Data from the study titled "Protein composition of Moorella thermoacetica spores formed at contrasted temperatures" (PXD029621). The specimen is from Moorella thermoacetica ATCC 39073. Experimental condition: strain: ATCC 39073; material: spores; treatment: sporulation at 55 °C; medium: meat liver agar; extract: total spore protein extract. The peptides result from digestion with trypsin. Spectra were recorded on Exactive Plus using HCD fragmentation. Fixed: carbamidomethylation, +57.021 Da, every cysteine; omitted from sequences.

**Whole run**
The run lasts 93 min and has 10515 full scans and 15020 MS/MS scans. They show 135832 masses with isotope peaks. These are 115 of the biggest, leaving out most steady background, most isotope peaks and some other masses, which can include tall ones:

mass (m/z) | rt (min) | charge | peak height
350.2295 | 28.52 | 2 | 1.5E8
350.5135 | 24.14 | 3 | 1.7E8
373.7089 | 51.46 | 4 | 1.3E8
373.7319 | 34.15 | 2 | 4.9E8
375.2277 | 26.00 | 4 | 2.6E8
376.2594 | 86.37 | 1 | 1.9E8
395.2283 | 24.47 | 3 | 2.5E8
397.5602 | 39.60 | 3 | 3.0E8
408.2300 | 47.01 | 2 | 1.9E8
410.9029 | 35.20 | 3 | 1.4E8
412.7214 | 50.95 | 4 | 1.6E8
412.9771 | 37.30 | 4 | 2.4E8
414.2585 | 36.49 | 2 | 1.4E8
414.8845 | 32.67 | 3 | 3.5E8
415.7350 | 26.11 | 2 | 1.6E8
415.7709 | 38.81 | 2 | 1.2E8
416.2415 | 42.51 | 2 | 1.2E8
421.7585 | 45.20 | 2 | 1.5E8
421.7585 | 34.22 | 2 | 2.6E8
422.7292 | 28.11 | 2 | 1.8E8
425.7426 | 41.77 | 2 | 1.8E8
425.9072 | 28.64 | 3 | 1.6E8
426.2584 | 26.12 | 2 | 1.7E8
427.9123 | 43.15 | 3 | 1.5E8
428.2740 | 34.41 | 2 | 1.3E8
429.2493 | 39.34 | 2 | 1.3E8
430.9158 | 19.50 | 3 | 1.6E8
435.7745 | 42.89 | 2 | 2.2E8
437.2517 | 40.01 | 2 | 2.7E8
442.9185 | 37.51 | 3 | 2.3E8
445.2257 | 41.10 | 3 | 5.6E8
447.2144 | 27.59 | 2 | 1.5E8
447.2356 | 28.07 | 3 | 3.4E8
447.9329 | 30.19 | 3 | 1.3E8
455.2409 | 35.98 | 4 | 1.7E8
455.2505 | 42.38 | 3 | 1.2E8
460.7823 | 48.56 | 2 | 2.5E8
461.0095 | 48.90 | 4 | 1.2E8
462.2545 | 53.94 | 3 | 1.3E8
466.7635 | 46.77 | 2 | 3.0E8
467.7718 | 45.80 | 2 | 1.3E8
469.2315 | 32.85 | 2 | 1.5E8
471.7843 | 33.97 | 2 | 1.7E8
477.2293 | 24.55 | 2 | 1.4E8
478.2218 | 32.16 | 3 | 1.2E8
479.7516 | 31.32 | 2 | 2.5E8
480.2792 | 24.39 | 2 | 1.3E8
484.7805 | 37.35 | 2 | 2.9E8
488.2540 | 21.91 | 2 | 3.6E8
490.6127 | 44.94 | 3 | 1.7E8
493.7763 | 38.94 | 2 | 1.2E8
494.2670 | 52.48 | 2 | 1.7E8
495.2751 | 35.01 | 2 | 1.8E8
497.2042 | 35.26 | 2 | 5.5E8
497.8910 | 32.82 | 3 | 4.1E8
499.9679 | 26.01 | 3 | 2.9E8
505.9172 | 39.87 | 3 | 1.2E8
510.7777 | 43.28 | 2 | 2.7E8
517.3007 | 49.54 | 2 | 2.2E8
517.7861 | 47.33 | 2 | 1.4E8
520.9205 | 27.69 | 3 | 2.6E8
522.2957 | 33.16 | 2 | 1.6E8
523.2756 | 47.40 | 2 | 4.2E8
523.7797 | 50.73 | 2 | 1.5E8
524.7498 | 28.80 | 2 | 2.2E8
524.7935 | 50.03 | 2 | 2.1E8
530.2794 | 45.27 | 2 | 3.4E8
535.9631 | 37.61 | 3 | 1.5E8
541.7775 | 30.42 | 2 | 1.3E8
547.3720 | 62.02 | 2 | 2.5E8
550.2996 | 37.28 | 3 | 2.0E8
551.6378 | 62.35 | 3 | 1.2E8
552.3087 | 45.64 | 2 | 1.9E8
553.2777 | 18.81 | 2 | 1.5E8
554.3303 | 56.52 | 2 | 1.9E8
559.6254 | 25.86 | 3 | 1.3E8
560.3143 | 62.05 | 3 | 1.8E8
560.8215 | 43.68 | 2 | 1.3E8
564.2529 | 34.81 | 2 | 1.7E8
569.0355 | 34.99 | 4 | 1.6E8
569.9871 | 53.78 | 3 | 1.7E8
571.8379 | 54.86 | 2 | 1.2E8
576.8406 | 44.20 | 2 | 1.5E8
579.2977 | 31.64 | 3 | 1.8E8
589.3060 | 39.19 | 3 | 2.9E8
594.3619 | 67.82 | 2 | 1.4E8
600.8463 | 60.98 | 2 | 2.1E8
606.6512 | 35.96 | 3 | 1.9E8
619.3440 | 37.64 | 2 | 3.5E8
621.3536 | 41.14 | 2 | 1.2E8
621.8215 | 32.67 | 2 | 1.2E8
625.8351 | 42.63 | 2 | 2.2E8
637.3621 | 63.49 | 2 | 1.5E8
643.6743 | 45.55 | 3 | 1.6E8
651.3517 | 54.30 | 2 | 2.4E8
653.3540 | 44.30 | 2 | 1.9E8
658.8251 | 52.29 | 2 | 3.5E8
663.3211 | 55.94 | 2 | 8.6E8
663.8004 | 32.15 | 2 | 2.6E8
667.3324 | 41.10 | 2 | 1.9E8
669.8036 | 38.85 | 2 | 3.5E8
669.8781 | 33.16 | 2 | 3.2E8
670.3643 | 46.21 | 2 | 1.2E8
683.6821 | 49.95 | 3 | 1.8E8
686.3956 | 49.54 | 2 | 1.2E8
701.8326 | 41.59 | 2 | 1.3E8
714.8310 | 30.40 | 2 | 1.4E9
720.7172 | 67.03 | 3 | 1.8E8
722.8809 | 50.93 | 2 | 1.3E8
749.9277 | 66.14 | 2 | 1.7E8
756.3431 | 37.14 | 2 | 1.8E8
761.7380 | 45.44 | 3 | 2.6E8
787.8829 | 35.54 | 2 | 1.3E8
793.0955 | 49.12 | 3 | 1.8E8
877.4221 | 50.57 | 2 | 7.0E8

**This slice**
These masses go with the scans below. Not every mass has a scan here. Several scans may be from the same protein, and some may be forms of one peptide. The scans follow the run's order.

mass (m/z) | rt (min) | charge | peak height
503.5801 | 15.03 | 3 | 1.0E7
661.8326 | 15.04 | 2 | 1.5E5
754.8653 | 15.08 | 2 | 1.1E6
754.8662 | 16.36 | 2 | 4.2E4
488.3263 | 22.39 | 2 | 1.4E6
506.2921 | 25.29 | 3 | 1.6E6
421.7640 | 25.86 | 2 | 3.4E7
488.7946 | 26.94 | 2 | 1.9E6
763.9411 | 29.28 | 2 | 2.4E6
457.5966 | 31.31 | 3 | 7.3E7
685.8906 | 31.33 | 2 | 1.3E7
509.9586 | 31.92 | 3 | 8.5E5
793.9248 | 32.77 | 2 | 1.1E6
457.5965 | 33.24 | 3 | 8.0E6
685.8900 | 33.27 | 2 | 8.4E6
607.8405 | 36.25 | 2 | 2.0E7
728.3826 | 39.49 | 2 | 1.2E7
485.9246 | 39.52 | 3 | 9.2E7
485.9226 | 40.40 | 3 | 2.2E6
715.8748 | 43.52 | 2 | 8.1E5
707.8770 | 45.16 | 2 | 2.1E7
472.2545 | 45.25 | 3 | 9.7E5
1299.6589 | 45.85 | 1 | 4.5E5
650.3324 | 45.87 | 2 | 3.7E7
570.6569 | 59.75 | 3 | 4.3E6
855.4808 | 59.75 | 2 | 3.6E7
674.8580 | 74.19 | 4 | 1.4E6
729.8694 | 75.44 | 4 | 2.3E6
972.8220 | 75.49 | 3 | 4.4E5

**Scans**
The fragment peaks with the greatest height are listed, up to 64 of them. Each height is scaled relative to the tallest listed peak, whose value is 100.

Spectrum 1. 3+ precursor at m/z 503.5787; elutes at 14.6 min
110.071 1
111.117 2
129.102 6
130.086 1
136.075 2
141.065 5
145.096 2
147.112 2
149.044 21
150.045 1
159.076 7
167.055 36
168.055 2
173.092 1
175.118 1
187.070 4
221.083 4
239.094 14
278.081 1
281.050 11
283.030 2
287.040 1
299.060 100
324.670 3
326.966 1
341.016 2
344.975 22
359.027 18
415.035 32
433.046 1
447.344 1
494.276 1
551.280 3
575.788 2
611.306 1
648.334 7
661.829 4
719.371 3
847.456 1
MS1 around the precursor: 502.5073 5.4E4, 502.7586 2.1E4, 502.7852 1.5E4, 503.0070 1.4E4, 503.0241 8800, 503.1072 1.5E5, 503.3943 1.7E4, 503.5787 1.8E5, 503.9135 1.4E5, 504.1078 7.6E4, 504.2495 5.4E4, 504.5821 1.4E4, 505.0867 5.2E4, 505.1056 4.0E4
Possible sequences:
1. GETASSEKAPPSGYK | highly likely
From: Sulfide dehydrogenase (Flavoprotein) subunit SudA (Moth_1517, Q2RIB3)
Identified fragments:
  129.102 y1-H2O
  130.086 y1-NH3
  136.075 immonium Y
  147.112 y1
  159.076 a2
  187.070 b2
  324.670 y6++
  551.280 y5
  575.788 y11++
  611.306 y12++
  648.334 y6
  661.829 y13++
  719.371 y7
  847.456 y8

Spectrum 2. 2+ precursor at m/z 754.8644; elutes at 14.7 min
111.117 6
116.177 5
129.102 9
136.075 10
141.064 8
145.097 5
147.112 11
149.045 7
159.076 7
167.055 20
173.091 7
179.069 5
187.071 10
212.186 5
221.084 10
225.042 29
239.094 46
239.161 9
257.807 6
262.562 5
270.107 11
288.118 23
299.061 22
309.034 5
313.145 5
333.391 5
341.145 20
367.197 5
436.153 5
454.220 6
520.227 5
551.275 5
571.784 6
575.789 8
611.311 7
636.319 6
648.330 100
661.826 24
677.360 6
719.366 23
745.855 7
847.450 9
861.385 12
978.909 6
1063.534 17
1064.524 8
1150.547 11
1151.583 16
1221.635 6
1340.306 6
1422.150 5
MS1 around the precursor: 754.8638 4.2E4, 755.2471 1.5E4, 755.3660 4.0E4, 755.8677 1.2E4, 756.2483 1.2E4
The same neutral mass as scan 1, at another charge and at about the same time. Recurring here: that scan's y1, y5, y6, y7, y8, y11++, y12++ and y13++.
Possible sequences:
1. GETASSEKAPPSGYK | almost certain
From: Sulfide dehydrogenase (Flavoprotein) subunit SudA (Moth_1517, Q2RIB3)
Identified fragments:
  129.102 y1-H2O
  136.075 immonium Y
  145.097 internal TA-CO
  147.112 y1
  159.076 a2
  173.091 internal TA
  187.071 b2
  270.107 b3-H2O
  288.118 b3
  341.145 b4-H2O
  367.197 y3
  454.220 y4
  551.275 y5
  575.789 y11++
  611.311 y12++
  648.330 y6
  661.826 y13++
  719.366 y7
  745.855 prec-H2O++
  847.450 y8
  861.385 b9
  1063.534 y10
  1150.547 y11

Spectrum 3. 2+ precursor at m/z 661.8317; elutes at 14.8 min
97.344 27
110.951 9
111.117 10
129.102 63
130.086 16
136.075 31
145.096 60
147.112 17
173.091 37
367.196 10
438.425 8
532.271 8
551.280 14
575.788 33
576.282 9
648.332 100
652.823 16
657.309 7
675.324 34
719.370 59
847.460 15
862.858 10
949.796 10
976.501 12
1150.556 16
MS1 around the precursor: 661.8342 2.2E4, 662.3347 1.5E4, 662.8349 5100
Against scan 2, this peptide measures about 186.07 Da lighter. The peaks in common include that scan's y1, y3, y5, y6, y7, y8 and y11++. Moved by the same mass: scan 2's b9 to 675.324 (b7 here).
Possible sequences:
1. TASSEKAPPSGYK | almost certain
From: Sulfide dehydrogenase (Flavoprotein) subunit SudA (Moth_1517, Q2RIB3)
Identified fragments:
  129.102 y1-H2O
  130.086 y1-NH3
  136.075 immonium Y
  145.096 a2
  147.112 y1
  173.091 b2
  367.196 y3
  532.271 y10++
  551.280 y5
  575.788 y11++
  648.332 y6
  652.823 prec-H2O++
  675.324 b7
  719.370 y7
  847.460 y8
  976.501 y9

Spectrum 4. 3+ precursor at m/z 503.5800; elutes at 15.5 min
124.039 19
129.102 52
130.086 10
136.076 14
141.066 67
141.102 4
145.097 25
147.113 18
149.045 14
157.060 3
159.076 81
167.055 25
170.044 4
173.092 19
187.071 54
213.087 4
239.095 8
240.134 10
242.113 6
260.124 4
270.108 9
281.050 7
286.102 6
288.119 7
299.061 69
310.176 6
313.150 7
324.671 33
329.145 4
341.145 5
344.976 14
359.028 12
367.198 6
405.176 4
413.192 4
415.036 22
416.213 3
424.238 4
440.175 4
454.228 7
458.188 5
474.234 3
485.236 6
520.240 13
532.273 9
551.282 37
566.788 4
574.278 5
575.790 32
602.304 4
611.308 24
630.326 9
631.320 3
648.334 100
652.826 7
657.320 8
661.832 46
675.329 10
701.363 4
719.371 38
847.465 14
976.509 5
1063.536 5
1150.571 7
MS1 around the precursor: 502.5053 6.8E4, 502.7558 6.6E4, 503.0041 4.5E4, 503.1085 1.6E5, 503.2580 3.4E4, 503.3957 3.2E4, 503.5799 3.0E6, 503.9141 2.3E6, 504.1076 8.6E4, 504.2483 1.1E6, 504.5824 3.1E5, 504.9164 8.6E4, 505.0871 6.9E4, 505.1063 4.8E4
Same precursor as scan 1. The peaks in common include scan 1's y5, y6, y6++, y7, y8, y11++, y12++ and y13++.
Possible sequences:
1. GETASSEKAPPSGYK | almost certain
From: Sulfide dehydrogenase (Flavoprotein) subunit SudA (Moth_1517, Q2RIB3)
Identified fragments:
  129.102 y1-H2O
  130.086 y1-NH3
  136.076 immonium Y
  145.097 internal TA-CO
  147.113 y1
  159.076 a2
  173.092 internal TA
  187.071 b2
  242.113 internal PSG
  260.124 a3
  270.108 b3-H2O
  288.119 b3
  310.176 y2
  324.671 y6++
  341.145 b4-H2O
  367.198 y3
  405.176 internal PSGY
  416.213 internal SEKA
  424.238 y8++
  454.228 y4
  532.273 y10++
  551.282 y5
  566.788 y11-H2O++
  575.790 y11++
  602.304 y12-H2O++
  611.308 y12++
  630.326 y6-H2O
  648.334 y6
  652.826 y13-H2O++
  661.832 y13++
  701.363 y7-H2O
  719.371 y7
  847.465 y8
  976.509 y9
  1063.536 y10
  1150.571 y11

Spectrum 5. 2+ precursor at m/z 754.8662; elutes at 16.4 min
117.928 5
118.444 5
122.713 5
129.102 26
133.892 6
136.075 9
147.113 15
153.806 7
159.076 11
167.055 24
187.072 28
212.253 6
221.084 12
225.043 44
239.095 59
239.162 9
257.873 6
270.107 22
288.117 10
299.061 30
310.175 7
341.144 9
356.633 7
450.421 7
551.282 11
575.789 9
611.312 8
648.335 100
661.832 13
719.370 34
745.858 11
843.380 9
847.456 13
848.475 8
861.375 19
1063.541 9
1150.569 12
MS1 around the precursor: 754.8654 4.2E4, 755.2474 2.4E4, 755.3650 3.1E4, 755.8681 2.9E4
Same neutral mass as scan 4, in a different charge state. Recurring here: that scan's y5, y6, y7, y10, y11, y11++, y12++ and y13++.
Possible sequences:
1. GETASSEKAPPSGYK | almost certain
From: Sulfide dehydrogenase (Flavoprotein) subunit SudA (Moth_1517, Q2RIB3)
Identified fragments:
  129.102 y1-H2O
  136.075 immonium Y
  147.113 y1
  159.076 a2
  187.072 b2
  270.107 b3-H2O
  288.117 b3
  310.175 y2
  341.144 b4-H2O
  551.282 y5
  575.789 y11++
  611.312 y12++
  648.335 y6
  661.832 y13++
  719.370 y7
  745.858 prec-H2O++
  843.380 b9-H2O
  1063.541 y10
  1150.569 y11

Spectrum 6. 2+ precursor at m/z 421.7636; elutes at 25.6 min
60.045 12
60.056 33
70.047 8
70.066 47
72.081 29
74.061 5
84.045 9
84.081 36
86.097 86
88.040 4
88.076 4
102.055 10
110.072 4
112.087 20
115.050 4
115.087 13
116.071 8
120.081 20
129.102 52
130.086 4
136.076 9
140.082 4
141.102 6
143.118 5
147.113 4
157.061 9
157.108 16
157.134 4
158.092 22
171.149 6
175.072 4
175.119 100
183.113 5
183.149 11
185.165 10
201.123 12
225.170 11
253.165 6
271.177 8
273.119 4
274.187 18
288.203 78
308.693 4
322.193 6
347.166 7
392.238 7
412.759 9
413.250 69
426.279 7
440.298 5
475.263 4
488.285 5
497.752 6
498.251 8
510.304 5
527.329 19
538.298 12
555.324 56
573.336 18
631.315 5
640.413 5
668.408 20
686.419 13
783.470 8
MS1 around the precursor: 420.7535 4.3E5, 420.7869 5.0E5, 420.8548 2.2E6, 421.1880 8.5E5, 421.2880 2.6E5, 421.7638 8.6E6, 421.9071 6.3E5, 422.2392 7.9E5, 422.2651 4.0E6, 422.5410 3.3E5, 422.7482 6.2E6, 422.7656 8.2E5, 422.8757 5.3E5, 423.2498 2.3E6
Possible sequences:
1. RLGVEIR | almost certain
From: Sulfide dehydrogenase (Flavoprotein) subunit SudA (Moth_1517, Q2RIB3)
Identified fragments:
  72.081 immonium V
  84.045 immonium E-H2O
  86.097 immonium L/I
  102.055 immonium E
  112.087 immonium R-NH3
  157.108 y1-H2O
  158.092 y1-NH3
  175.119 y1
  253.165 b2-NH3
  271.177 y2-NH3
  288.203 y2
  412.759 prec-H2O++
  413.250 prec-NH3++
  426.279 b4
  527.329 a5
  538.298 b5-NH3
  555.324 b5
  573.336 y5
  640.413 a6
  668.408 b6
  686.419 y6

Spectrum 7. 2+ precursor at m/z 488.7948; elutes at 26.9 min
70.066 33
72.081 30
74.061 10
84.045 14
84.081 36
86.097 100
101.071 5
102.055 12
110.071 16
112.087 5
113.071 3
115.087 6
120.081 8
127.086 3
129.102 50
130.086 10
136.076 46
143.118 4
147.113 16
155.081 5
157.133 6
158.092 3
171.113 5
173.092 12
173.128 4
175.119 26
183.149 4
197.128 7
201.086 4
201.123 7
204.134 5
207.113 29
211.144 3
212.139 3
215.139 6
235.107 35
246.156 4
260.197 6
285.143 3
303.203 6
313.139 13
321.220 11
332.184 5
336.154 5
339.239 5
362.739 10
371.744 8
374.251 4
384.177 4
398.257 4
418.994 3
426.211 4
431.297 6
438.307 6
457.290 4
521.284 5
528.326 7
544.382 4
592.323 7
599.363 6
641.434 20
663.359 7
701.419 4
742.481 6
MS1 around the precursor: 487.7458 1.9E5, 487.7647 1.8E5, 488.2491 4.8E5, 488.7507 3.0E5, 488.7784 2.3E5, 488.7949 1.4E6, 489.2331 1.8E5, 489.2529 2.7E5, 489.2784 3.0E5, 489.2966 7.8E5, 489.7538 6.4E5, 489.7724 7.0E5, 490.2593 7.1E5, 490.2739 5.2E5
Possible sequences:
1. YATPIKVGK | almost certain
From: Sulfide dehydrogenase (Flavoprotein) subunit SudA (Moth_1517, Q2RIB3)
Identified fragments:
  70.066 immonium P
  72.081 immonium V
  74.061 immonium T
  84.081 immonium K-NH3
  86.097 immonium L/I
  129.102 y1-H2O
  130.086 y1-NH3
  136.076 immonium Y
  147.113 y1
  155.081 internal AT-H2O
  173.092 internal AT
  183.149 internal PI-CO
  204.134 y2
  207.113 a2
  211.144 internal PI
  235.107 b2
  303.203 y3
  321.220 y6++
  336.154 b3
  339.239 internal PIK
  362.739 y7-H2O++
  371.744 y7++
  398.257 y8-H2O++
  431.297 y4
  438.307 internal PIKV
  544.382 y5
  641.434 y6
  742.481 y7

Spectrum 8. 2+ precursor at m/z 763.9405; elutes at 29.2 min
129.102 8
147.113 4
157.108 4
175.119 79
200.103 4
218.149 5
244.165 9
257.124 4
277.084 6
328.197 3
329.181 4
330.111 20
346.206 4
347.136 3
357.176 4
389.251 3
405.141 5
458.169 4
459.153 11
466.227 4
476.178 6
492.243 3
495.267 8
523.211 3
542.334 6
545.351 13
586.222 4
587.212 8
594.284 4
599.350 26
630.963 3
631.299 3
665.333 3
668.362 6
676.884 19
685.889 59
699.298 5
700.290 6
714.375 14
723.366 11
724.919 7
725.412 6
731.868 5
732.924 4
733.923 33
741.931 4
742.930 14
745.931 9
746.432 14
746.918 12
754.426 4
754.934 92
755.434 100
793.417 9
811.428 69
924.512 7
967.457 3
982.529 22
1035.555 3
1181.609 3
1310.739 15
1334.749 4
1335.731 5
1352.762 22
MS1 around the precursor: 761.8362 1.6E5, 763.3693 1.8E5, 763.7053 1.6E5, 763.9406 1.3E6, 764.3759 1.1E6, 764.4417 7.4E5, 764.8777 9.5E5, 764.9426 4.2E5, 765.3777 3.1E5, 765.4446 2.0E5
Possible sequences: unassigned
Some peaks fit a peptide that may have been co-isolated: QAM(+15.99)EQLPDGPVQAK [z=2] - y1 147.113, b2 200.103, y2 218.149, y3 346.206, b3 347.136, b4 476.178, y5 542.334, y6 599.350, y7 714.375, y8 811.428, y9 924.512, y11 1181.609

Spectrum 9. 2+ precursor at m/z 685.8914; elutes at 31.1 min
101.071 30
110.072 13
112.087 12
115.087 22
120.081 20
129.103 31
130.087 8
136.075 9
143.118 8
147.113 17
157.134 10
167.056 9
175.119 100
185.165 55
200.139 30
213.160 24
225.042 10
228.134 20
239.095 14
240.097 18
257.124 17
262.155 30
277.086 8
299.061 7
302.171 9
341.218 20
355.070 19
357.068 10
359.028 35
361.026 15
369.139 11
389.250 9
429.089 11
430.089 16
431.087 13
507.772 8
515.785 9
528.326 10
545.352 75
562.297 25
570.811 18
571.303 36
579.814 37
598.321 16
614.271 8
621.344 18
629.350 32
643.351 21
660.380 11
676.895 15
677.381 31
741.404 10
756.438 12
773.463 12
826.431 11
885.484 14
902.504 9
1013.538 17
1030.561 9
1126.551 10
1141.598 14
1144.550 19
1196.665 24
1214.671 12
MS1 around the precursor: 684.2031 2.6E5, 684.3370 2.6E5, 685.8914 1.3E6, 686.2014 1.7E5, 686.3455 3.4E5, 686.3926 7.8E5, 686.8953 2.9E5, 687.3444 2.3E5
Possible sequences:
1. IVQQEIDTIRR | almost certain
From: Sulfide dehydrogenase (Flavoprotein) subunit SudA (Moth_1517, Q2RIB3)
Identified fragments:
  101.071 immonium Q
  112.087 immonium R-NH3
  175.119 y1
  185.165 a2
  200.139 internal VQ-CO
  213.160 b2
  228.134 internal VQ
  257.124 internal QQ
  341.218 b3
  515.785 y8++
  528.326 y4-NH3
  545.352 y4
  570.811 y9-H2O++
  571.303 y9-NH3++
  579.814 y9++
  598.321 b5
  629.350 y10++
  643.351 y5-NH3
  660.380 y5
  677.381 prec-NH3++
  756.438 y6-NH3
  773.463 y6
  826.431 b7
  885.484 y7-NH3
  902.504 y7
  1013.538 y8-NH3
  1030.561 y8
  1141.598 y9-NH3
  1196.665 b10

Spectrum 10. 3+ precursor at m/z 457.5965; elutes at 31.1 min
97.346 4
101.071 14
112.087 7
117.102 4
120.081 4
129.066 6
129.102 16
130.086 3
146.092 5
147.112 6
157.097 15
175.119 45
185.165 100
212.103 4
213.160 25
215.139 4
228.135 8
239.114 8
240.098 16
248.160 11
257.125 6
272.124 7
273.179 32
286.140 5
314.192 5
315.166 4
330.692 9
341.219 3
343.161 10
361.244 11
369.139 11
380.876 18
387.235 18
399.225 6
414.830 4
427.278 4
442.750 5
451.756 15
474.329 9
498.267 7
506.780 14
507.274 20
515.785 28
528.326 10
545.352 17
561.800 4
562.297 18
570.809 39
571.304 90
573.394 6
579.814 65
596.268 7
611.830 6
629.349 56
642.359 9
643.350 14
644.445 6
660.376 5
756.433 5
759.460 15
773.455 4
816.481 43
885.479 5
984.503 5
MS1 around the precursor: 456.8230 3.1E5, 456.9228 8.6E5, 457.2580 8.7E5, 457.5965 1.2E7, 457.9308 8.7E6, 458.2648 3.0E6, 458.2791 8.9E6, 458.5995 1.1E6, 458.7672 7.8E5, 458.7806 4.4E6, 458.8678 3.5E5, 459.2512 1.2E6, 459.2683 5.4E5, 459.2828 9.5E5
Same neutral mass as scan 9, in a different charge state and at about the same time. Recurring here: scan 9's b3, y1, y4, y5, y6, y8++, y9++ and y10++.
Possible sequences:
1. IVQQEIDTIRR | almost certain
From: Sulfide dehydrogenase (Flavoprotein) subunit SudA (Moth_1517, Q2RIB3)
Identified fragments:
  101.071 immonium Q
  112.087 immonium R-NH3
  175.119 y1
  185.165 a2
  213.160 b2
  215.139 internal TI
  228.135 internal VQ
  257.125 internal QQ
  273.179 y4++
  314.192 y2-NH3
  330.692 y5++
  341.219 b3
  387.235 y6++
  427.278 y3-NH3
  442.750 y7-H2O++
  451.756 y7++
  506.780 y8-H2O++
  507.274 y8-NH3++
  515.785 y8++
  528.326 y4-NH3
  545.352 y4
  570.809 y9-H2O++
  571.304 y9-NH3++
  579.814 y9++
  629.349 y10++
  643.350 y5-NH3
  660.376 y5
  756.433 y6-NH3
  773.455 y6
  885.479 y7-NH3
Apparently also in the isolation window: VGDAVIITK [z=2] - y1 147.112, b2 157.097, y2 248.160, b3 272.124, b4 343.161, y3 361.244, y4 474.329, y5 573.394, y7 759.460, y8 816.481

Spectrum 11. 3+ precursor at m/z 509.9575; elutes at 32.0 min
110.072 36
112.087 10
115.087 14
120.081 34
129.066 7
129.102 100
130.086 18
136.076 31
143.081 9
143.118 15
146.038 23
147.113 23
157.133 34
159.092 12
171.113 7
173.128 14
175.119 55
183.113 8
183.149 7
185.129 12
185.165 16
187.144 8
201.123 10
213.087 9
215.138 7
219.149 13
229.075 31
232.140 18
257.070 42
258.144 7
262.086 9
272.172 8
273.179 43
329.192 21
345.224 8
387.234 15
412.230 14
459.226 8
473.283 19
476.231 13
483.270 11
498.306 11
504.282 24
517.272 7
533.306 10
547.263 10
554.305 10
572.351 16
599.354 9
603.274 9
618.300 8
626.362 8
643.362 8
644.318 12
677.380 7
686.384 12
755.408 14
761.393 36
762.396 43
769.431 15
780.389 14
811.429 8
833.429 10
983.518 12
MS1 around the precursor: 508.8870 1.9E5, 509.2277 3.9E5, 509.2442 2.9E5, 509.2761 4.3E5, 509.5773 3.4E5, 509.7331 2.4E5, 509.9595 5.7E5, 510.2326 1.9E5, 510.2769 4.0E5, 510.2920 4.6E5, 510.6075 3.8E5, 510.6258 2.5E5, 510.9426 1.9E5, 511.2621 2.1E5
Compared with scan 9, this peptide measures about 157.08 Da heavier. Shared peaks include scan 9's y1. Moved by the same mass: scan 9's b3 to 498.306 (b4 here), b5 to 755.408 (b6 here), b7 to 983.518 (b8 here).
Possible sequences:
1. RIVQ(+0.98)QEIDTIRR | highly likely
2. RIVQQ(+0.98)EIDTIRR | less likely
Localization is not certain.
From: Sulfide dehydrogenase (Flavoprotein) subunit SudA (Moth_1517, Q2RIB3)
Identified fragments, assuming the first:
  112.087 immonium R-NH3
  175.119 y1
  273.179 y4++
  387.234 y6++
  498.306 b4
  504.282 prec-NH3+++
  626.362 b5
  643.362 y5-NH3
  677.380 b11++
  686.384 y11++
  755.408 b6
  983.518 b8

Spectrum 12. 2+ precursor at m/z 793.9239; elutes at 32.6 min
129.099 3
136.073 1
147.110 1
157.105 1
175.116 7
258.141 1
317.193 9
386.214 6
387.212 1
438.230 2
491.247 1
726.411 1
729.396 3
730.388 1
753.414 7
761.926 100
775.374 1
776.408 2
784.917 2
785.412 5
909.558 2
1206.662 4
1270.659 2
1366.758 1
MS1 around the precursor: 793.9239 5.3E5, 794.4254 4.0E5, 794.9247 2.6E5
Possible sequences:
1. RVAVIGAGNVAM(+15.99)DAAR | about even
From: Sulfide dehydrogenase (Flavoprotein) subunit SudA (Moth_1517, Q2RIB3), if the peptide is right
Identified fragments:
  175.116 y1
  317.193 y3
  761.926 prec-CH4SO++
  784.917 prec-H2O++
  785.412 prec-NH3++
  1206.662 b13-CH4SO
  1270.659 b13

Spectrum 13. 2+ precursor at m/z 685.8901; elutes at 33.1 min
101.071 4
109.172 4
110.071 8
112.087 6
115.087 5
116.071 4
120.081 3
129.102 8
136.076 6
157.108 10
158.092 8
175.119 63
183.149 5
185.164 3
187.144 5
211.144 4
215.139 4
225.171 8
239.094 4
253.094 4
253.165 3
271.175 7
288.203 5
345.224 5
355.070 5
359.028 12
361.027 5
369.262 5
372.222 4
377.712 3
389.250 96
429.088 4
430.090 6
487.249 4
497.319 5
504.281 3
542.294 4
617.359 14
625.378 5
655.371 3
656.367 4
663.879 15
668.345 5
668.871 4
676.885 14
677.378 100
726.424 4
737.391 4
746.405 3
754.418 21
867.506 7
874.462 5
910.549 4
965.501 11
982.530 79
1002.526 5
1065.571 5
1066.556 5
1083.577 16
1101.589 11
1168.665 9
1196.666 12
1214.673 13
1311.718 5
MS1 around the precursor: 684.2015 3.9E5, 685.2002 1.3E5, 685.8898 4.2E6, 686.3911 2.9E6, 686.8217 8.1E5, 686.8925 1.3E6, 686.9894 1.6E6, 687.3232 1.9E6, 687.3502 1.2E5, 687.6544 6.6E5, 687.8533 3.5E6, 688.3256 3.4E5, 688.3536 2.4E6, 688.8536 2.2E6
Possible sequences:
1. RIVQQEIDTIR | almost certain
From: Sulfide dehydrogenase (Flavoprotein) subunit SudA (Moth_1517, Q2RIB3)
Identified fragments:
  101.071 immonium Q
  112.087 immonium R-NH3
  157.108 y1-H2O
  158.092 y1-NH3
  175.119 y1
  187.144 internal TI-CO
  215.139 internal TI
  253.165 b2-NH3
  271.175 y2-NH3
  288.203 y2
  369.262 b3
  372.222 y3-NH3
  377.712 b6++
  389.250 y3
  487.249 y4-NH3
  497.319 b4
  504.281 y4
  542.294 b9++
  617.359 y5
  625.378 b5
  676.885 prec-H2O++
  677.378 prec-NH3++
  726.424 a6
  737.391 b6-NH3
  746.405 y6
  754.418 b6
  867.506 b7
  874.462 y7
  965.501 b8-NH3
  982.530 b8
  1002.526 y8
  1065.571 b9-H2O
  1066.556 b9-NH3
  1083.577 b9
  1101.589 y9
  1168.665 a10
  1196.666 b10
  1214.673 y10

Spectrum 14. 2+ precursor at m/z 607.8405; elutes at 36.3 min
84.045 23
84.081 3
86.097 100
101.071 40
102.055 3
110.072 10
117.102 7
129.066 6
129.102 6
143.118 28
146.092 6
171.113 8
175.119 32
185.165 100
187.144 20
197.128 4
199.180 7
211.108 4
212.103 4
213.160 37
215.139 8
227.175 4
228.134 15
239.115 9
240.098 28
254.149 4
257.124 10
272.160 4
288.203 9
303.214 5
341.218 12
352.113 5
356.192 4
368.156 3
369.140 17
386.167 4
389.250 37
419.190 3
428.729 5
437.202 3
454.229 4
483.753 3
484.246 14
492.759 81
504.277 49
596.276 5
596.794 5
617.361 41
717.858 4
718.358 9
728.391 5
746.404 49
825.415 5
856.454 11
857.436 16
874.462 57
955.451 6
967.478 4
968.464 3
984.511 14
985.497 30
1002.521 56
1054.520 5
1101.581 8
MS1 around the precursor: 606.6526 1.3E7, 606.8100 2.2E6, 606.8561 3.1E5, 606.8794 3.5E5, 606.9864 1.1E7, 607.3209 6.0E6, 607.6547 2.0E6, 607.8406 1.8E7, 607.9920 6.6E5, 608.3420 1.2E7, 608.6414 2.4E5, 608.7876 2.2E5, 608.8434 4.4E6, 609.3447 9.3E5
Compared with scan 13, the neutral mass is about 156.10 Da lighter. The peaks in common include scan 13's y2, y3, y4, y5, y6, y7, y8 and y9. Moved by the same mass: that scan's b3 to 213.160 (b2 here), b4 to 341.218 (b3 here).
Possible sequences:
1. IVQQEIDTIR | almost certain
From: Sulfide dehydrogenase (Flavoprotein) subunit SudA (Moth_1517, Q2RIB3)
Identified fragments:
  84.045 immonium E-H2O
  86.097 immonium L/I
  101.071 immonium Q
  102.055 immonium E
  175.119 y1
  185.165 a2
  187.144 internal TI-CO
  197.128 internal TI-H2O
  213.160 b2
  215.139 internal TI
  228.134 internal VQ
  257.124 internal QQ
  288.203 y2
  341.218 b3
  356.192 internal VQQ
  368.156 internal QQE-H2O
  386.167 internal QQE
  389.250 y3
  428.729 y7-H2O++
  492.759 y8-H2O++
  504.277 y4
  617.361 y5
  728.391 y6-H2O
  746.404 y6
  856.454 y7-H2O
  857.436 y7-NH3
  874.462 y7
  984.511 y8-H2O
  985.497 y8-NH3
  1002.521 y8
  1101.581 y9

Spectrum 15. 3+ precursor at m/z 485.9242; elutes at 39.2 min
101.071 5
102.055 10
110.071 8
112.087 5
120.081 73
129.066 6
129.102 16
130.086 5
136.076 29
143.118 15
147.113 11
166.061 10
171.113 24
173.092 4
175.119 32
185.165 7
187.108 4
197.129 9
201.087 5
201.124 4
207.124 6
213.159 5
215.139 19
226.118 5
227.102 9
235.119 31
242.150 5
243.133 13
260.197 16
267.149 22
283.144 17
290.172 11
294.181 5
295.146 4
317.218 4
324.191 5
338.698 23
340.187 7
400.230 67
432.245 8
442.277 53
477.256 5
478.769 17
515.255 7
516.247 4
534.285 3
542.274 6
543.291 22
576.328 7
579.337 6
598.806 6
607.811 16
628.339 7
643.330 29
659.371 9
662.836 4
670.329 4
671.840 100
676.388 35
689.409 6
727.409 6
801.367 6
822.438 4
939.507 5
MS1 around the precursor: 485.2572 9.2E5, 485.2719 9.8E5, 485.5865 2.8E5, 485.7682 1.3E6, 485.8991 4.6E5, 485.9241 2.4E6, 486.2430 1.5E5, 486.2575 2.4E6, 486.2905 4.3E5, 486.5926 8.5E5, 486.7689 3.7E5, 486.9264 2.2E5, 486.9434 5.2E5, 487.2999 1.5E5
Possible sequences:
1. LGAEESYIVYRR | almost certain
From: Sulfide dehydrogenase (Flavoprotein) subunit SudA (Moth_1517, Q2RIB3)
Identified fragments:
  102.055 immonium E
  112.087 immonium R-NH3
  136.076 immonium Y
  143.118 a2
  171.113 b2
  175.119 y1
  242.150 b3
  477.256 y3-NH3
  478.769 y7++
  534.285 y8-H2O++
  543.291 y8++
  576.328 y4-NH3
  598.806 y9-H2O++
  607.811 y9++
  643.330 y10++
  662.836 y11-H2O++
  671.840 y11++
  689.409 y5-NH3
  939.507 y7-NH3

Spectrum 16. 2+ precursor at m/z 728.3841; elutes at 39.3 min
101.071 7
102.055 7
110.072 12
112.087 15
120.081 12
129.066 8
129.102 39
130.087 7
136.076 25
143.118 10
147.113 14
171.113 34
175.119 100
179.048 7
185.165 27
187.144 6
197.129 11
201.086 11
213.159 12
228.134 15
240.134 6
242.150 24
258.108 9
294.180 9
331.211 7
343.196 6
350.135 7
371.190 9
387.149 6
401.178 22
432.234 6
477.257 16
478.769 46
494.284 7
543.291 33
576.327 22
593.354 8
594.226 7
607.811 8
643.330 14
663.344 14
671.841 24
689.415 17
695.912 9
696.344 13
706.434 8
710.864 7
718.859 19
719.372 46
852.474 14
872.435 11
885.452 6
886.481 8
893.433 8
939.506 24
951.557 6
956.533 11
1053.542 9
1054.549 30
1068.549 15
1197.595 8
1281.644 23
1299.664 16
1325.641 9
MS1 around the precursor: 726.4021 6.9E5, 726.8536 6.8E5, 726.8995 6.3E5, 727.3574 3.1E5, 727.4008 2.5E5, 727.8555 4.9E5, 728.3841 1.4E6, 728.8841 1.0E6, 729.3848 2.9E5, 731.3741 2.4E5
Same neutral mass as scan 15, in a different charge state and at about the same time. The peaks in common include that scan's b2, b3, y1, y7++, y8++, y9++, y10++ and y11++.
Possible sequences:
1. LGAEESYIVYRR | almost certain
From: Sulfide dehydrogenase (Flavoprotein) subunit SudA (Moth_1517, Q2RIB3)
Identified fragments:
  101.071 internal GA-CO
  102.055 immonium E
  112.087 immonium R-NH3
  129.066 internal GA
  136.076 immonium Y
  143.118 a2
  171.113 b2
  175.119 y1
  185.165 internal IV-CO
  201.086 internal AE
  213.159 internal IV
  242.150 b3
  258.108 internal GAE
  343.196 a4
  371.190 b4
  387.149 internal GAEE
  477.257 y3-NH3
  478.769 y7++
  494.284 y3
  543.291 y8++
  576.327 y4-NH3
  593.354 y4
  607.811 y9++
  643.330 y10++
  671.841 y11++
  689.415 y5-NH3
  706.434 y5
  719.372 prec-H2O++
  852.474 y6-NH3
  939.506 y7-NH3
  956.533 y7
  1068.549 y8-NH3
  1197.595 y9-NH3
  1281.644 b11
  1325.641 y11-NH3

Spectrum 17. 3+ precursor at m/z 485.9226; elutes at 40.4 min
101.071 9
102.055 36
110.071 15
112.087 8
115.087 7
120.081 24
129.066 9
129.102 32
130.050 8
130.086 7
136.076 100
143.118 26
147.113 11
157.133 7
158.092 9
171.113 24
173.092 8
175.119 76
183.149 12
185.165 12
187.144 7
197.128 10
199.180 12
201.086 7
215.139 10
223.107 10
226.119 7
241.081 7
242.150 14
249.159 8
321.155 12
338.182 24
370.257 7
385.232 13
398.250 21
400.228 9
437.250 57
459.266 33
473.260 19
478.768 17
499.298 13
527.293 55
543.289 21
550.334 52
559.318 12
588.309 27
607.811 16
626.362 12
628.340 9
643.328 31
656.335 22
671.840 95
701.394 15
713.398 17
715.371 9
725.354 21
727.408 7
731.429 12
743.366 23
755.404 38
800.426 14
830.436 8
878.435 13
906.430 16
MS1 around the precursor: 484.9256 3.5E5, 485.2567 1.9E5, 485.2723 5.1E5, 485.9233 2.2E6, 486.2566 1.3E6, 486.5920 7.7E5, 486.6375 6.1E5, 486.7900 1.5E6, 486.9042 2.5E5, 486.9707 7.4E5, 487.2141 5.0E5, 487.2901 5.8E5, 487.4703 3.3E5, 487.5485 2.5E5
Same precursor as scan 15. The peaks in common include scan 15's b2, b3, y1, y7++, y8++, y9++, y10++ and y11++.
Possible sequences:
1. LGAEESYIVYRR | almost certain
From: Sulfide dehydrogenase (Flavoprotein) subunit SudA (Moth_1517, Q2RIB3)
Identified fragments:
  102.055 immonium E
  112.087 immonium R-NH3
  136.076 immonium Y
  143.118 a2
  158.092 y1-NH3
  171.113 b2
  175.119 y1
  242.150 b3
  478.768 y7++
  543.289 y8++
  607.811 y9++
  643.328 y10++
  671.840 y11++

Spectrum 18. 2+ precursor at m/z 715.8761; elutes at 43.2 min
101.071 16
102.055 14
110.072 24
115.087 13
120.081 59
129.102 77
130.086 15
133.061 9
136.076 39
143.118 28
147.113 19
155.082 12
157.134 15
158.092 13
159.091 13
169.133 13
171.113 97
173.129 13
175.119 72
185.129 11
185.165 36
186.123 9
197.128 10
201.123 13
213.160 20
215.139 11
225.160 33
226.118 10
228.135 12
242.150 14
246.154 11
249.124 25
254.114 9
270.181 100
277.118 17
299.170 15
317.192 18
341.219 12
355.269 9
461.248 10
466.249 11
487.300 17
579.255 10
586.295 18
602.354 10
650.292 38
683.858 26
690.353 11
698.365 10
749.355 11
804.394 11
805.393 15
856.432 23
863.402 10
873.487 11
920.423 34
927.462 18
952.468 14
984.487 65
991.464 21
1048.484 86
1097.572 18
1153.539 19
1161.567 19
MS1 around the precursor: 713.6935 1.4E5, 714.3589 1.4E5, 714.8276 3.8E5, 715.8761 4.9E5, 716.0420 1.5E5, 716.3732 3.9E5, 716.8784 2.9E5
Possible sequences:
1. VAVIGAGNVAM(+15.99)DAAR | almost certain
From: Sulfide dehydrogenase (Flavoprotein) subunit SudA (Moth_1517, Q2RIB3)
Identified fragments:
  143.118 a2
  158.092 y1-NH3
  171.113 b2
  175.119 y1
  242.150 internal IGA
  246.154 y2
  270.181 b3
  299.170 internal IGAG
  317.192 y3
  341.219 internal AVIG
  579.255 y5
  586.295 y6-CH4SO
  650.292 y6
  749.355 y7
  856.432 y9-CH4SO
  863.402 y8
  920.423 y9
  927.462 y10-CH4SO
  984.487 y11-CH4SO
  991.464 y10
  1048.484 y11
  1097.572 y12-CH4SO
  1161.567 y12

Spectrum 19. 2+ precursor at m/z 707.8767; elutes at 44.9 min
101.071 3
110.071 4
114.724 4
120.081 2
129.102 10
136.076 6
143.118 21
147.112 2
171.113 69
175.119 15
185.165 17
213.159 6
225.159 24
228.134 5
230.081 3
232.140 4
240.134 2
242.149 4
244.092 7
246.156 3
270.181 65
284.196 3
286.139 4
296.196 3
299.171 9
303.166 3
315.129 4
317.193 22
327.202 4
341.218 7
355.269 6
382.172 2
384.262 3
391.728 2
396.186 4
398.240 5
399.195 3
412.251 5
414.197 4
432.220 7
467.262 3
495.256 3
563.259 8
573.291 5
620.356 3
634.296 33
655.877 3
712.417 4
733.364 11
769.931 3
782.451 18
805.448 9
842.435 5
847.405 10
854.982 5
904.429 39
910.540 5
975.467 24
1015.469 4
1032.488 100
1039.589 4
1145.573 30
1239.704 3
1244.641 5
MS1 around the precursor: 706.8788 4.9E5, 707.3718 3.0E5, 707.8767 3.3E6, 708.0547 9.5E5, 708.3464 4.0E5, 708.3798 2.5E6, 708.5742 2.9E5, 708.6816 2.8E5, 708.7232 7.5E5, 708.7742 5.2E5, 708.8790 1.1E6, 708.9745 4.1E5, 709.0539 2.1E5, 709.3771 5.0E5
Against scan 18, this peptide measures about 16.00 Da lighter. Recurring here: scan 18's b2, b3, y1, y2 and y3. Moved by the same mass: scan 18's y5 to 563.259, y6 to 634.296, y7 to 733.364, y8 to 847.405, y9 to 904.429.
Possible sequences:
1. VAVIGAGNVAMDAAR | almost certain
From: Sulfide dehydrogenase (Flavoprotein) subunit SudA (Moth_1517, Q2RIB3)
Identified fragments:
  143.118 a2
  171.113 b2
  175.119 y1
  185.165 internal VI-CO
  213.159 internal VI
  242.149 internal IGA
  246.156 y2
  270.181 b3
  284.196 internal AVI
  299.171 internal IGAG
  317.193 y3
  341.218 internal AVIG
  432.220 y4
  563.259 y5
  573.291 y12++
  634.296 y6
  733.364 y7
  847.405 y8
  904.429 y9
  975.467 y10
  1015.469 y11-NH3
  1032.488 y11
  1145.573 y12
  1244.641 y13
Apparently also in the isolation window: VADQVADLASIEKPPKVEGR [z=3] - y2 232.140, b3 286.139, b4 414.197, y7 782.451, y8 910.540, y9 1039.589, y11 1239.704

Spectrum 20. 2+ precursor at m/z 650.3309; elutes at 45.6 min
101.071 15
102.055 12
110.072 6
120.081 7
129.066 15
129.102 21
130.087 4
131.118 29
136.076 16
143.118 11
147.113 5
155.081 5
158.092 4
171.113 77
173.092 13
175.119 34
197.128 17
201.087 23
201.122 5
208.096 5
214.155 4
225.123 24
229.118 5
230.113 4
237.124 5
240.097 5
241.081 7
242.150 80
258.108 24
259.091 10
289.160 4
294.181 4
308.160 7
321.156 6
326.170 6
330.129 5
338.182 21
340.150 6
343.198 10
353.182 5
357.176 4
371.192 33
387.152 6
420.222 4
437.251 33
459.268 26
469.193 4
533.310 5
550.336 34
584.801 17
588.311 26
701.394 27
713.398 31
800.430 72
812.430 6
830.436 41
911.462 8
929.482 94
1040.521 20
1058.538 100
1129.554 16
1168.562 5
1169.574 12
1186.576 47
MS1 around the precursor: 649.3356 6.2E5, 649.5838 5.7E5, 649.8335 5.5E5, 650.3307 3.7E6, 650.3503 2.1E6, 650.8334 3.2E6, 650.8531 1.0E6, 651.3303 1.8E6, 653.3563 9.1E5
Against scan 17, this peptide measures about 156.10 Da lighter. Shared peaks include that scan's b2, b3 and y1.
Possible sequences:
1. LGAEESYIVYR | almost certain
From: Sulfide dehydrogenase (Flavoprotein) subunit SudA (Moth_1517, Q2RIB3)
Identified fragments:
  101.071 internal GA-CO
  102.055 immonium E
  129.066 internal GA
  136.076 immonium Y
  143.118 a2
  158.092 y1-NH3
  171.113 b2
  173.092 internal AE-CO
  175.119 y1
  201.087 internal AE
  214.155 a3
  240.097 internal GAE-H2O
  241.081 internal EE-H2O
  242.150 b3
  258.108 internal GAE
  259.091 internal EE
  321.156 y2-NH3
  330.129 internal AEE
  338.182 y2
  343.198 a4
  353.182 b4-H2O
  371.192 b4
  387.152 internal GAEE
  420.222 y3-NH3
  437.251 y3
  533.310 y4-NH3
  550.336 y4
  713.398 y5
  800.430 y6
  911.462 y7-H2O
  929.482 y7
  1129.554 y9
  1168.562 y10-H2O
  1186.576 y10
Apparently also in the isolation window: IQEVEIEGLNR [z=2] - y2 289.160, y4 459.268, y5 588.311, y6 701.394, y7 830.436

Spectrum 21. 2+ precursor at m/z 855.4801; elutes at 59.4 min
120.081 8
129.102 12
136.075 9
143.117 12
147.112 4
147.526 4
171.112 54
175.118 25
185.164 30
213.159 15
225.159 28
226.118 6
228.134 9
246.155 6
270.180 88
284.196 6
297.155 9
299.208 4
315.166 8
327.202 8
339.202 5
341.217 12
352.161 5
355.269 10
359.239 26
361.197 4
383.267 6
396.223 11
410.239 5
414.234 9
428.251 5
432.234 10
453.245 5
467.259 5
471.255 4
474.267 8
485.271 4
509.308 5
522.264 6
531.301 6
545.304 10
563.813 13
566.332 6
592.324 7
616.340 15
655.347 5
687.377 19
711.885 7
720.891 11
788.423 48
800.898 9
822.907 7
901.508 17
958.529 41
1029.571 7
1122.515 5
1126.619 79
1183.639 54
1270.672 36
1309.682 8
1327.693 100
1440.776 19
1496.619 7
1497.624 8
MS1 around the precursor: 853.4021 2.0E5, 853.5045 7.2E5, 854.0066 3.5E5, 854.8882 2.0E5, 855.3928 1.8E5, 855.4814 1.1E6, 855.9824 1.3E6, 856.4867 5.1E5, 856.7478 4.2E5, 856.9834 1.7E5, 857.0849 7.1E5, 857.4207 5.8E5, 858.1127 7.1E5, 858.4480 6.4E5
Possible sequences:
1. VAVIGSGPAGLTAAADLAR | almost certain
From: Sulfide dehydrogenase (Flavoprotein) subunit SudA (Moth_1517, Q2RIB3)
Identified fragments:
  143.117 a2
  171.112 b2
  175.118 y1
  185.164 internal VI-CO
  213.159 internal VI
  226.118 internal GPA
  246.155 y2
  270.180 b3
  284.196 internal AVI
  315.166 internal IGSG
  339.202 internal PAGL
  341.217 internal AVIG
  355.269 a4
  359.239 y3
  383.267 b4
  471.255 y10-NH3++
  474.267 y4
  509.308 b6-H2O
  545.304 y5
  563.813 y12++
  566.332 b7-H2O
  592.324 y13++
  616.340 y6
  655.347 y15-H2O++
  687.377 y7
  711.885 y16-H2O++
  720.891 y16++
  788.423 y8
  901.508 y9
  958.529 y10
  1029.571 y11
  1126.619 y12
  1183.639 y13
  1270.672 y14
  1309.682 y15-H2O
  1327.693 y15
  1440.776 y16

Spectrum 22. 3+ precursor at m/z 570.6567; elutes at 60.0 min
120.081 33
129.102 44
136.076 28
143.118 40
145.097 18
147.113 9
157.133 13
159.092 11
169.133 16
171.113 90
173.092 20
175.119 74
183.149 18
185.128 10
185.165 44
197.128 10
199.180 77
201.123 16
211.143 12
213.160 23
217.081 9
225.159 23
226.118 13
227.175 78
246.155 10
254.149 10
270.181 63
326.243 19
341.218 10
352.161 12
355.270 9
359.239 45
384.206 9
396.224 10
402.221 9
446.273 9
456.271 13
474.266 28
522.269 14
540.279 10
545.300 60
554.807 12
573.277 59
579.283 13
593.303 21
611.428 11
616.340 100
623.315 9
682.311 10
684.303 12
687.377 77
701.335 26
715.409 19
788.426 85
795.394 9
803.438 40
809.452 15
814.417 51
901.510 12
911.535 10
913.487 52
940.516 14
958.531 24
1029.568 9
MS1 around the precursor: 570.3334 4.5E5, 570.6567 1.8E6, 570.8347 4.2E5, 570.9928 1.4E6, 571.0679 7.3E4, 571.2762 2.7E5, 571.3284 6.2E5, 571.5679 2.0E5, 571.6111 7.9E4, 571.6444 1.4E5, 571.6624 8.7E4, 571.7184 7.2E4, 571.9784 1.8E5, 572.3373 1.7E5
Same neutral mass as scan 21, at another charge. Shared peaks include that scan's y4, y5, y6, y7, y8, y9, y10 and y11.
Possible sequences:
1. VAVIGSGPAGLTAAADLAR | almost certain
From: Sulfide dehydrogenase (Flavoprotein) subunit SudA (Moth_1517, Q2RIB3)
Identified fragments:
  143.118 a2
  145.097 internal TA-CO
  157.133 internal LA-CO
  171.113 b2
  173.092 internal TA
  175.119 y1
  185.128 internal LA
  185.165 internal VI-CO
  213.160 internal VI
  226.118 internal GPA
  246.155 y2
  270.181 b3
  341.218 internal AVIG
  359.239 y3
  474.266 y4
  545.300 y5
  554.807 y12-H2O++
  616.340 y6
  687.377 y7
  788.426 y8
  809.452 b10
  901.510 y9
  940.516 y10-H2O
  958.531 y10
  1029.568 y11

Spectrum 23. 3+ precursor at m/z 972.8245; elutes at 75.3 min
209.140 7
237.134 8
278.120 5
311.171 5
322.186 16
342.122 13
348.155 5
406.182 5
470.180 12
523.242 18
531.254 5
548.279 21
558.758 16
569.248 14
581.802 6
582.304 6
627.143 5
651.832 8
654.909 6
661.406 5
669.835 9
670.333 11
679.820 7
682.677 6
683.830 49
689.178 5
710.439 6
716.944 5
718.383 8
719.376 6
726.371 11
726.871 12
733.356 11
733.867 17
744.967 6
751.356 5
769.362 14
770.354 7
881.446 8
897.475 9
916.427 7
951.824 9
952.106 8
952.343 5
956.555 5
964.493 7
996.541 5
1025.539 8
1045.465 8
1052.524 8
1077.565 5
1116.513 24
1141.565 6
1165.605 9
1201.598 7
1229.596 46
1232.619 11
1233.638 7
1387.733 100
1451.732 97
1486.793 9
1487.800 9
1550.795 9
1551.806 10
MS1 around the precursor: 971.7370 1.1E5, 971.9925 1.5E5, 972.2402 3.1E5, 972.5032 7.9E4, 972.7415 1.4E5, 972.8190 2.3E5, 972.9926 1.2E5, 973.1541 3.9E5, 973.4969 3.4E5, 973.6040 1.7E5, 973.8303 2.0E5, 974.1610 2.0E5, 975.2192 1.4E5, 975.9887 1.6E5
Possible sequences:
1. M(+15.99)GHQVTVFEALHVPGGVLM(+15.99)YGIPEFR | almost certain
From: Sulfide dehydrogenase (Flavoprotein) subunit SudA (Moth_1517, Q2RIB3)
Identified fragments:
  209.140 internal HV-CO
  237.134 internal HV
  311.171 internal VPGG
  322.186 y2
  342.122 b3
  348.155 internal FEA
  406.182 b4-CH4SO
  470.180 b4
  523.242 b9++
  531.254 y4-NH3
  548.279 y4
  558.758 b10++
  569.248 b5
  683.830 b12++
  718.383 y6
  726.371 y13++
  726.871 y13++ 13C
  733.356 b13++
  751.356 b7-H2O
  769.362 b7
  881.446 y7
  916.427 b8
  1045.465 b9
  1077.565 y9-CH4SO
  1116.513 b10
  1141.565 y9
  1165.605 y21-H2O++
  1201.598 a11
  1229.596 b11
  1387.733 y13-CH4SO
  1451.732 y13
  1486.793 y14-CH4SO
  1487.800 y14-CH4SO 13C
  1550.795 y14
  1551.806 y14 13C

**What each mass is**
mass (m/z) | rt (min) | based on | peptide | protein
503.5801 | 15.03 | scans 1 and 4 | GETASSEKAPPSGYK | Sulfide dehydrogenase (Flavoprotein) subunit SudA (Q2RIB3)
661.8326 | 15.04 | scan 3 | TASSEKAPPSGYK | Sulfide dehydrogenase (Flavoprotein) subunit SudA (Q2RIB3)
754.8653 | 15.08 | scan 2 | GETASSEKAPPSGYK | Sulfide dehydrogenase (Flavoprotein) subunit SudA (Q2RIB3)
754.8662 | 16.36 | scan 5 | GETASSEKAPPSGYK | Sulfide dehydrogenase (Flavoprotein) subunit SudA (Q2RIB3)
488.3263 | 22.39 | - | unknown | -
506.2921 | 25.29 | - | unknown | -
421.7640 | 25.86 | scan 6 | RLGVEIR | Sulfide dehydrogenase (Flavoprotein) subunit SudA (Q2RIB3)
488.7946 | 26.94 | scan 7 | YATPIKVGK | Sulfide dehydrogenase (Flavoprotein) subunit SudA (Q2RIB3)
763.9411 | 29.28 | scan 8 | unknown | -
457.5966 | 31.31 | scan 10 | IVQQEIDTIRR | Sulfide dehydrogenase (Flavoprotein) subunit SudA (Q2RIB3)
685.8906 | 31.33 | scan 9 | IVQQEIDTIRR | Sulfide dehydrogenase (Flavoprotein) subunit SudA (Q2RIB3)
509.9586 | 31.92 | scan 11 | RIVQ(+0.98)QEIDTIRR (site uncertain) | Sulfide dehydrogenase (Flavoprotein) subunit SudA (Q2RIB3)
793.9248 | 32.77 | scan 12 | RVAVIGAGNVAM(+15.99)DAAR (uncertain) | Sulfide dehydrogenase (Flavoprotein) subunit SudA (Q2RIB3), if the peptide is right
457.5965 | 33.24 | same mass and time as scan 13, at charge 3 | RIVQQEIDTIR | Sulfide dehydrogenase (Flavoprotein) subunit SudA (Q2RIB3)
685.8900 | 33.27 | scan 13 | RIVQQEIDTIR | Sulfide dehydrogenase (Flavoprotein) subunit SudA (Q2RIB3)
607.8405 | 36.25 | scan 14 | IVQQEIDTIR | Sulfide dehydrogenase (Flavoprotein) subunit SudA (Q2RIB3)
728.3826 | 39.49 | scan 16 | LGAEESYIVYRR | Sulfide dehydrogenase (Flavoprotein) subunit SudA (Q2RIB3)
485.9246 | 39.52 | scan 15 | LGAEESYIVYRR | Sulfide dehydrogenase (Flavoprotein) subunit SudA (Q2RIB3)
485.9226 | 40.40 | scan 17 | LGAEESYIVYRR | Sulfide dehydrogenase (Flavoprotein) subunit SudA (Q2RIB3)
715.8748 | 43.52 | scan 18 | VAVIGAGNVAM(+15.99)DAAR | Sulfide dehydrogenase (Flavoprotein) subunit SudA (Q2RIB3)
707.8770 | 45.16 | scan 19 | VAVIGAGNVAMDAAR | Sulfide dehydrogenase (Flavoprotein) subunit SudA (Q2RIB3)
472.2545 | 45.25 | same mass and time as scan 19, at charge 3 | VAVIGAGNVAMDAAR | Sulfide dehydrogenase (Flavoprotein) subunit SudA (Q2RIB3)
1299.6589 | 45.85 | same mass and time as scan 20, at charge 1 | LGAEESYIVYR | Sulfide dehydrogenase (Flavoprotein) subunit SudA (Q2RIB3)
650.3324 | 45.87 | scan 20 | LGAEESYIVYR | Sulfide dehydrogenase (Flavoprotein) subunit SudA (Q2RIB3)
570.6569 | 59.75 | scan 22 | VAVIGSGPAGLTAAADLAR | Sulfide dehydrogenase (Flavoprotein) subunit SudA (Q2RIB3)
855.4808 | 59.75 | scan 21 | VAVIGSGPAGLTAAADLAR | Sulfide dehydrogenase (Flavoprotein) subunit SudA (Q2RIB3)
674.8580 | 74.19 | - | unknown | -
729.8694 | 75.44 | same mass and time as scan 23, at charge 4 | M(+15.99)GHQVTVFEALHVPGGVLM(+15.99)YGIPEFR | Sulfide dehydrogenase (Flavoprotein) subunit SudA (Q2RIB3)
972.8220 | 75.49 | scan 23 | M(+15.99)GHQVTVFEALHVPGGVLM(+15.99)YGIPEFR | Sulfide dehydrogenase (Flavoprotein) subunit SudA (Q2RIB3)

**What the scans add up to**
- Scans 1, 2, 3, 4, 5, 6, 7, 9, 10, 11, 13, 14, 15, 16, 17, 18, 19, 20, 21, 22 and 23: 13 peptides of Sulfide dehydrogenase (Flavoprotein) subunit SudA (Moth_1517, Q2RIB3). These scans cover residues 128-187, 191-208, 273-281, 283-297 and 302-313 of its 463 residues. Scan 12 may belong here too.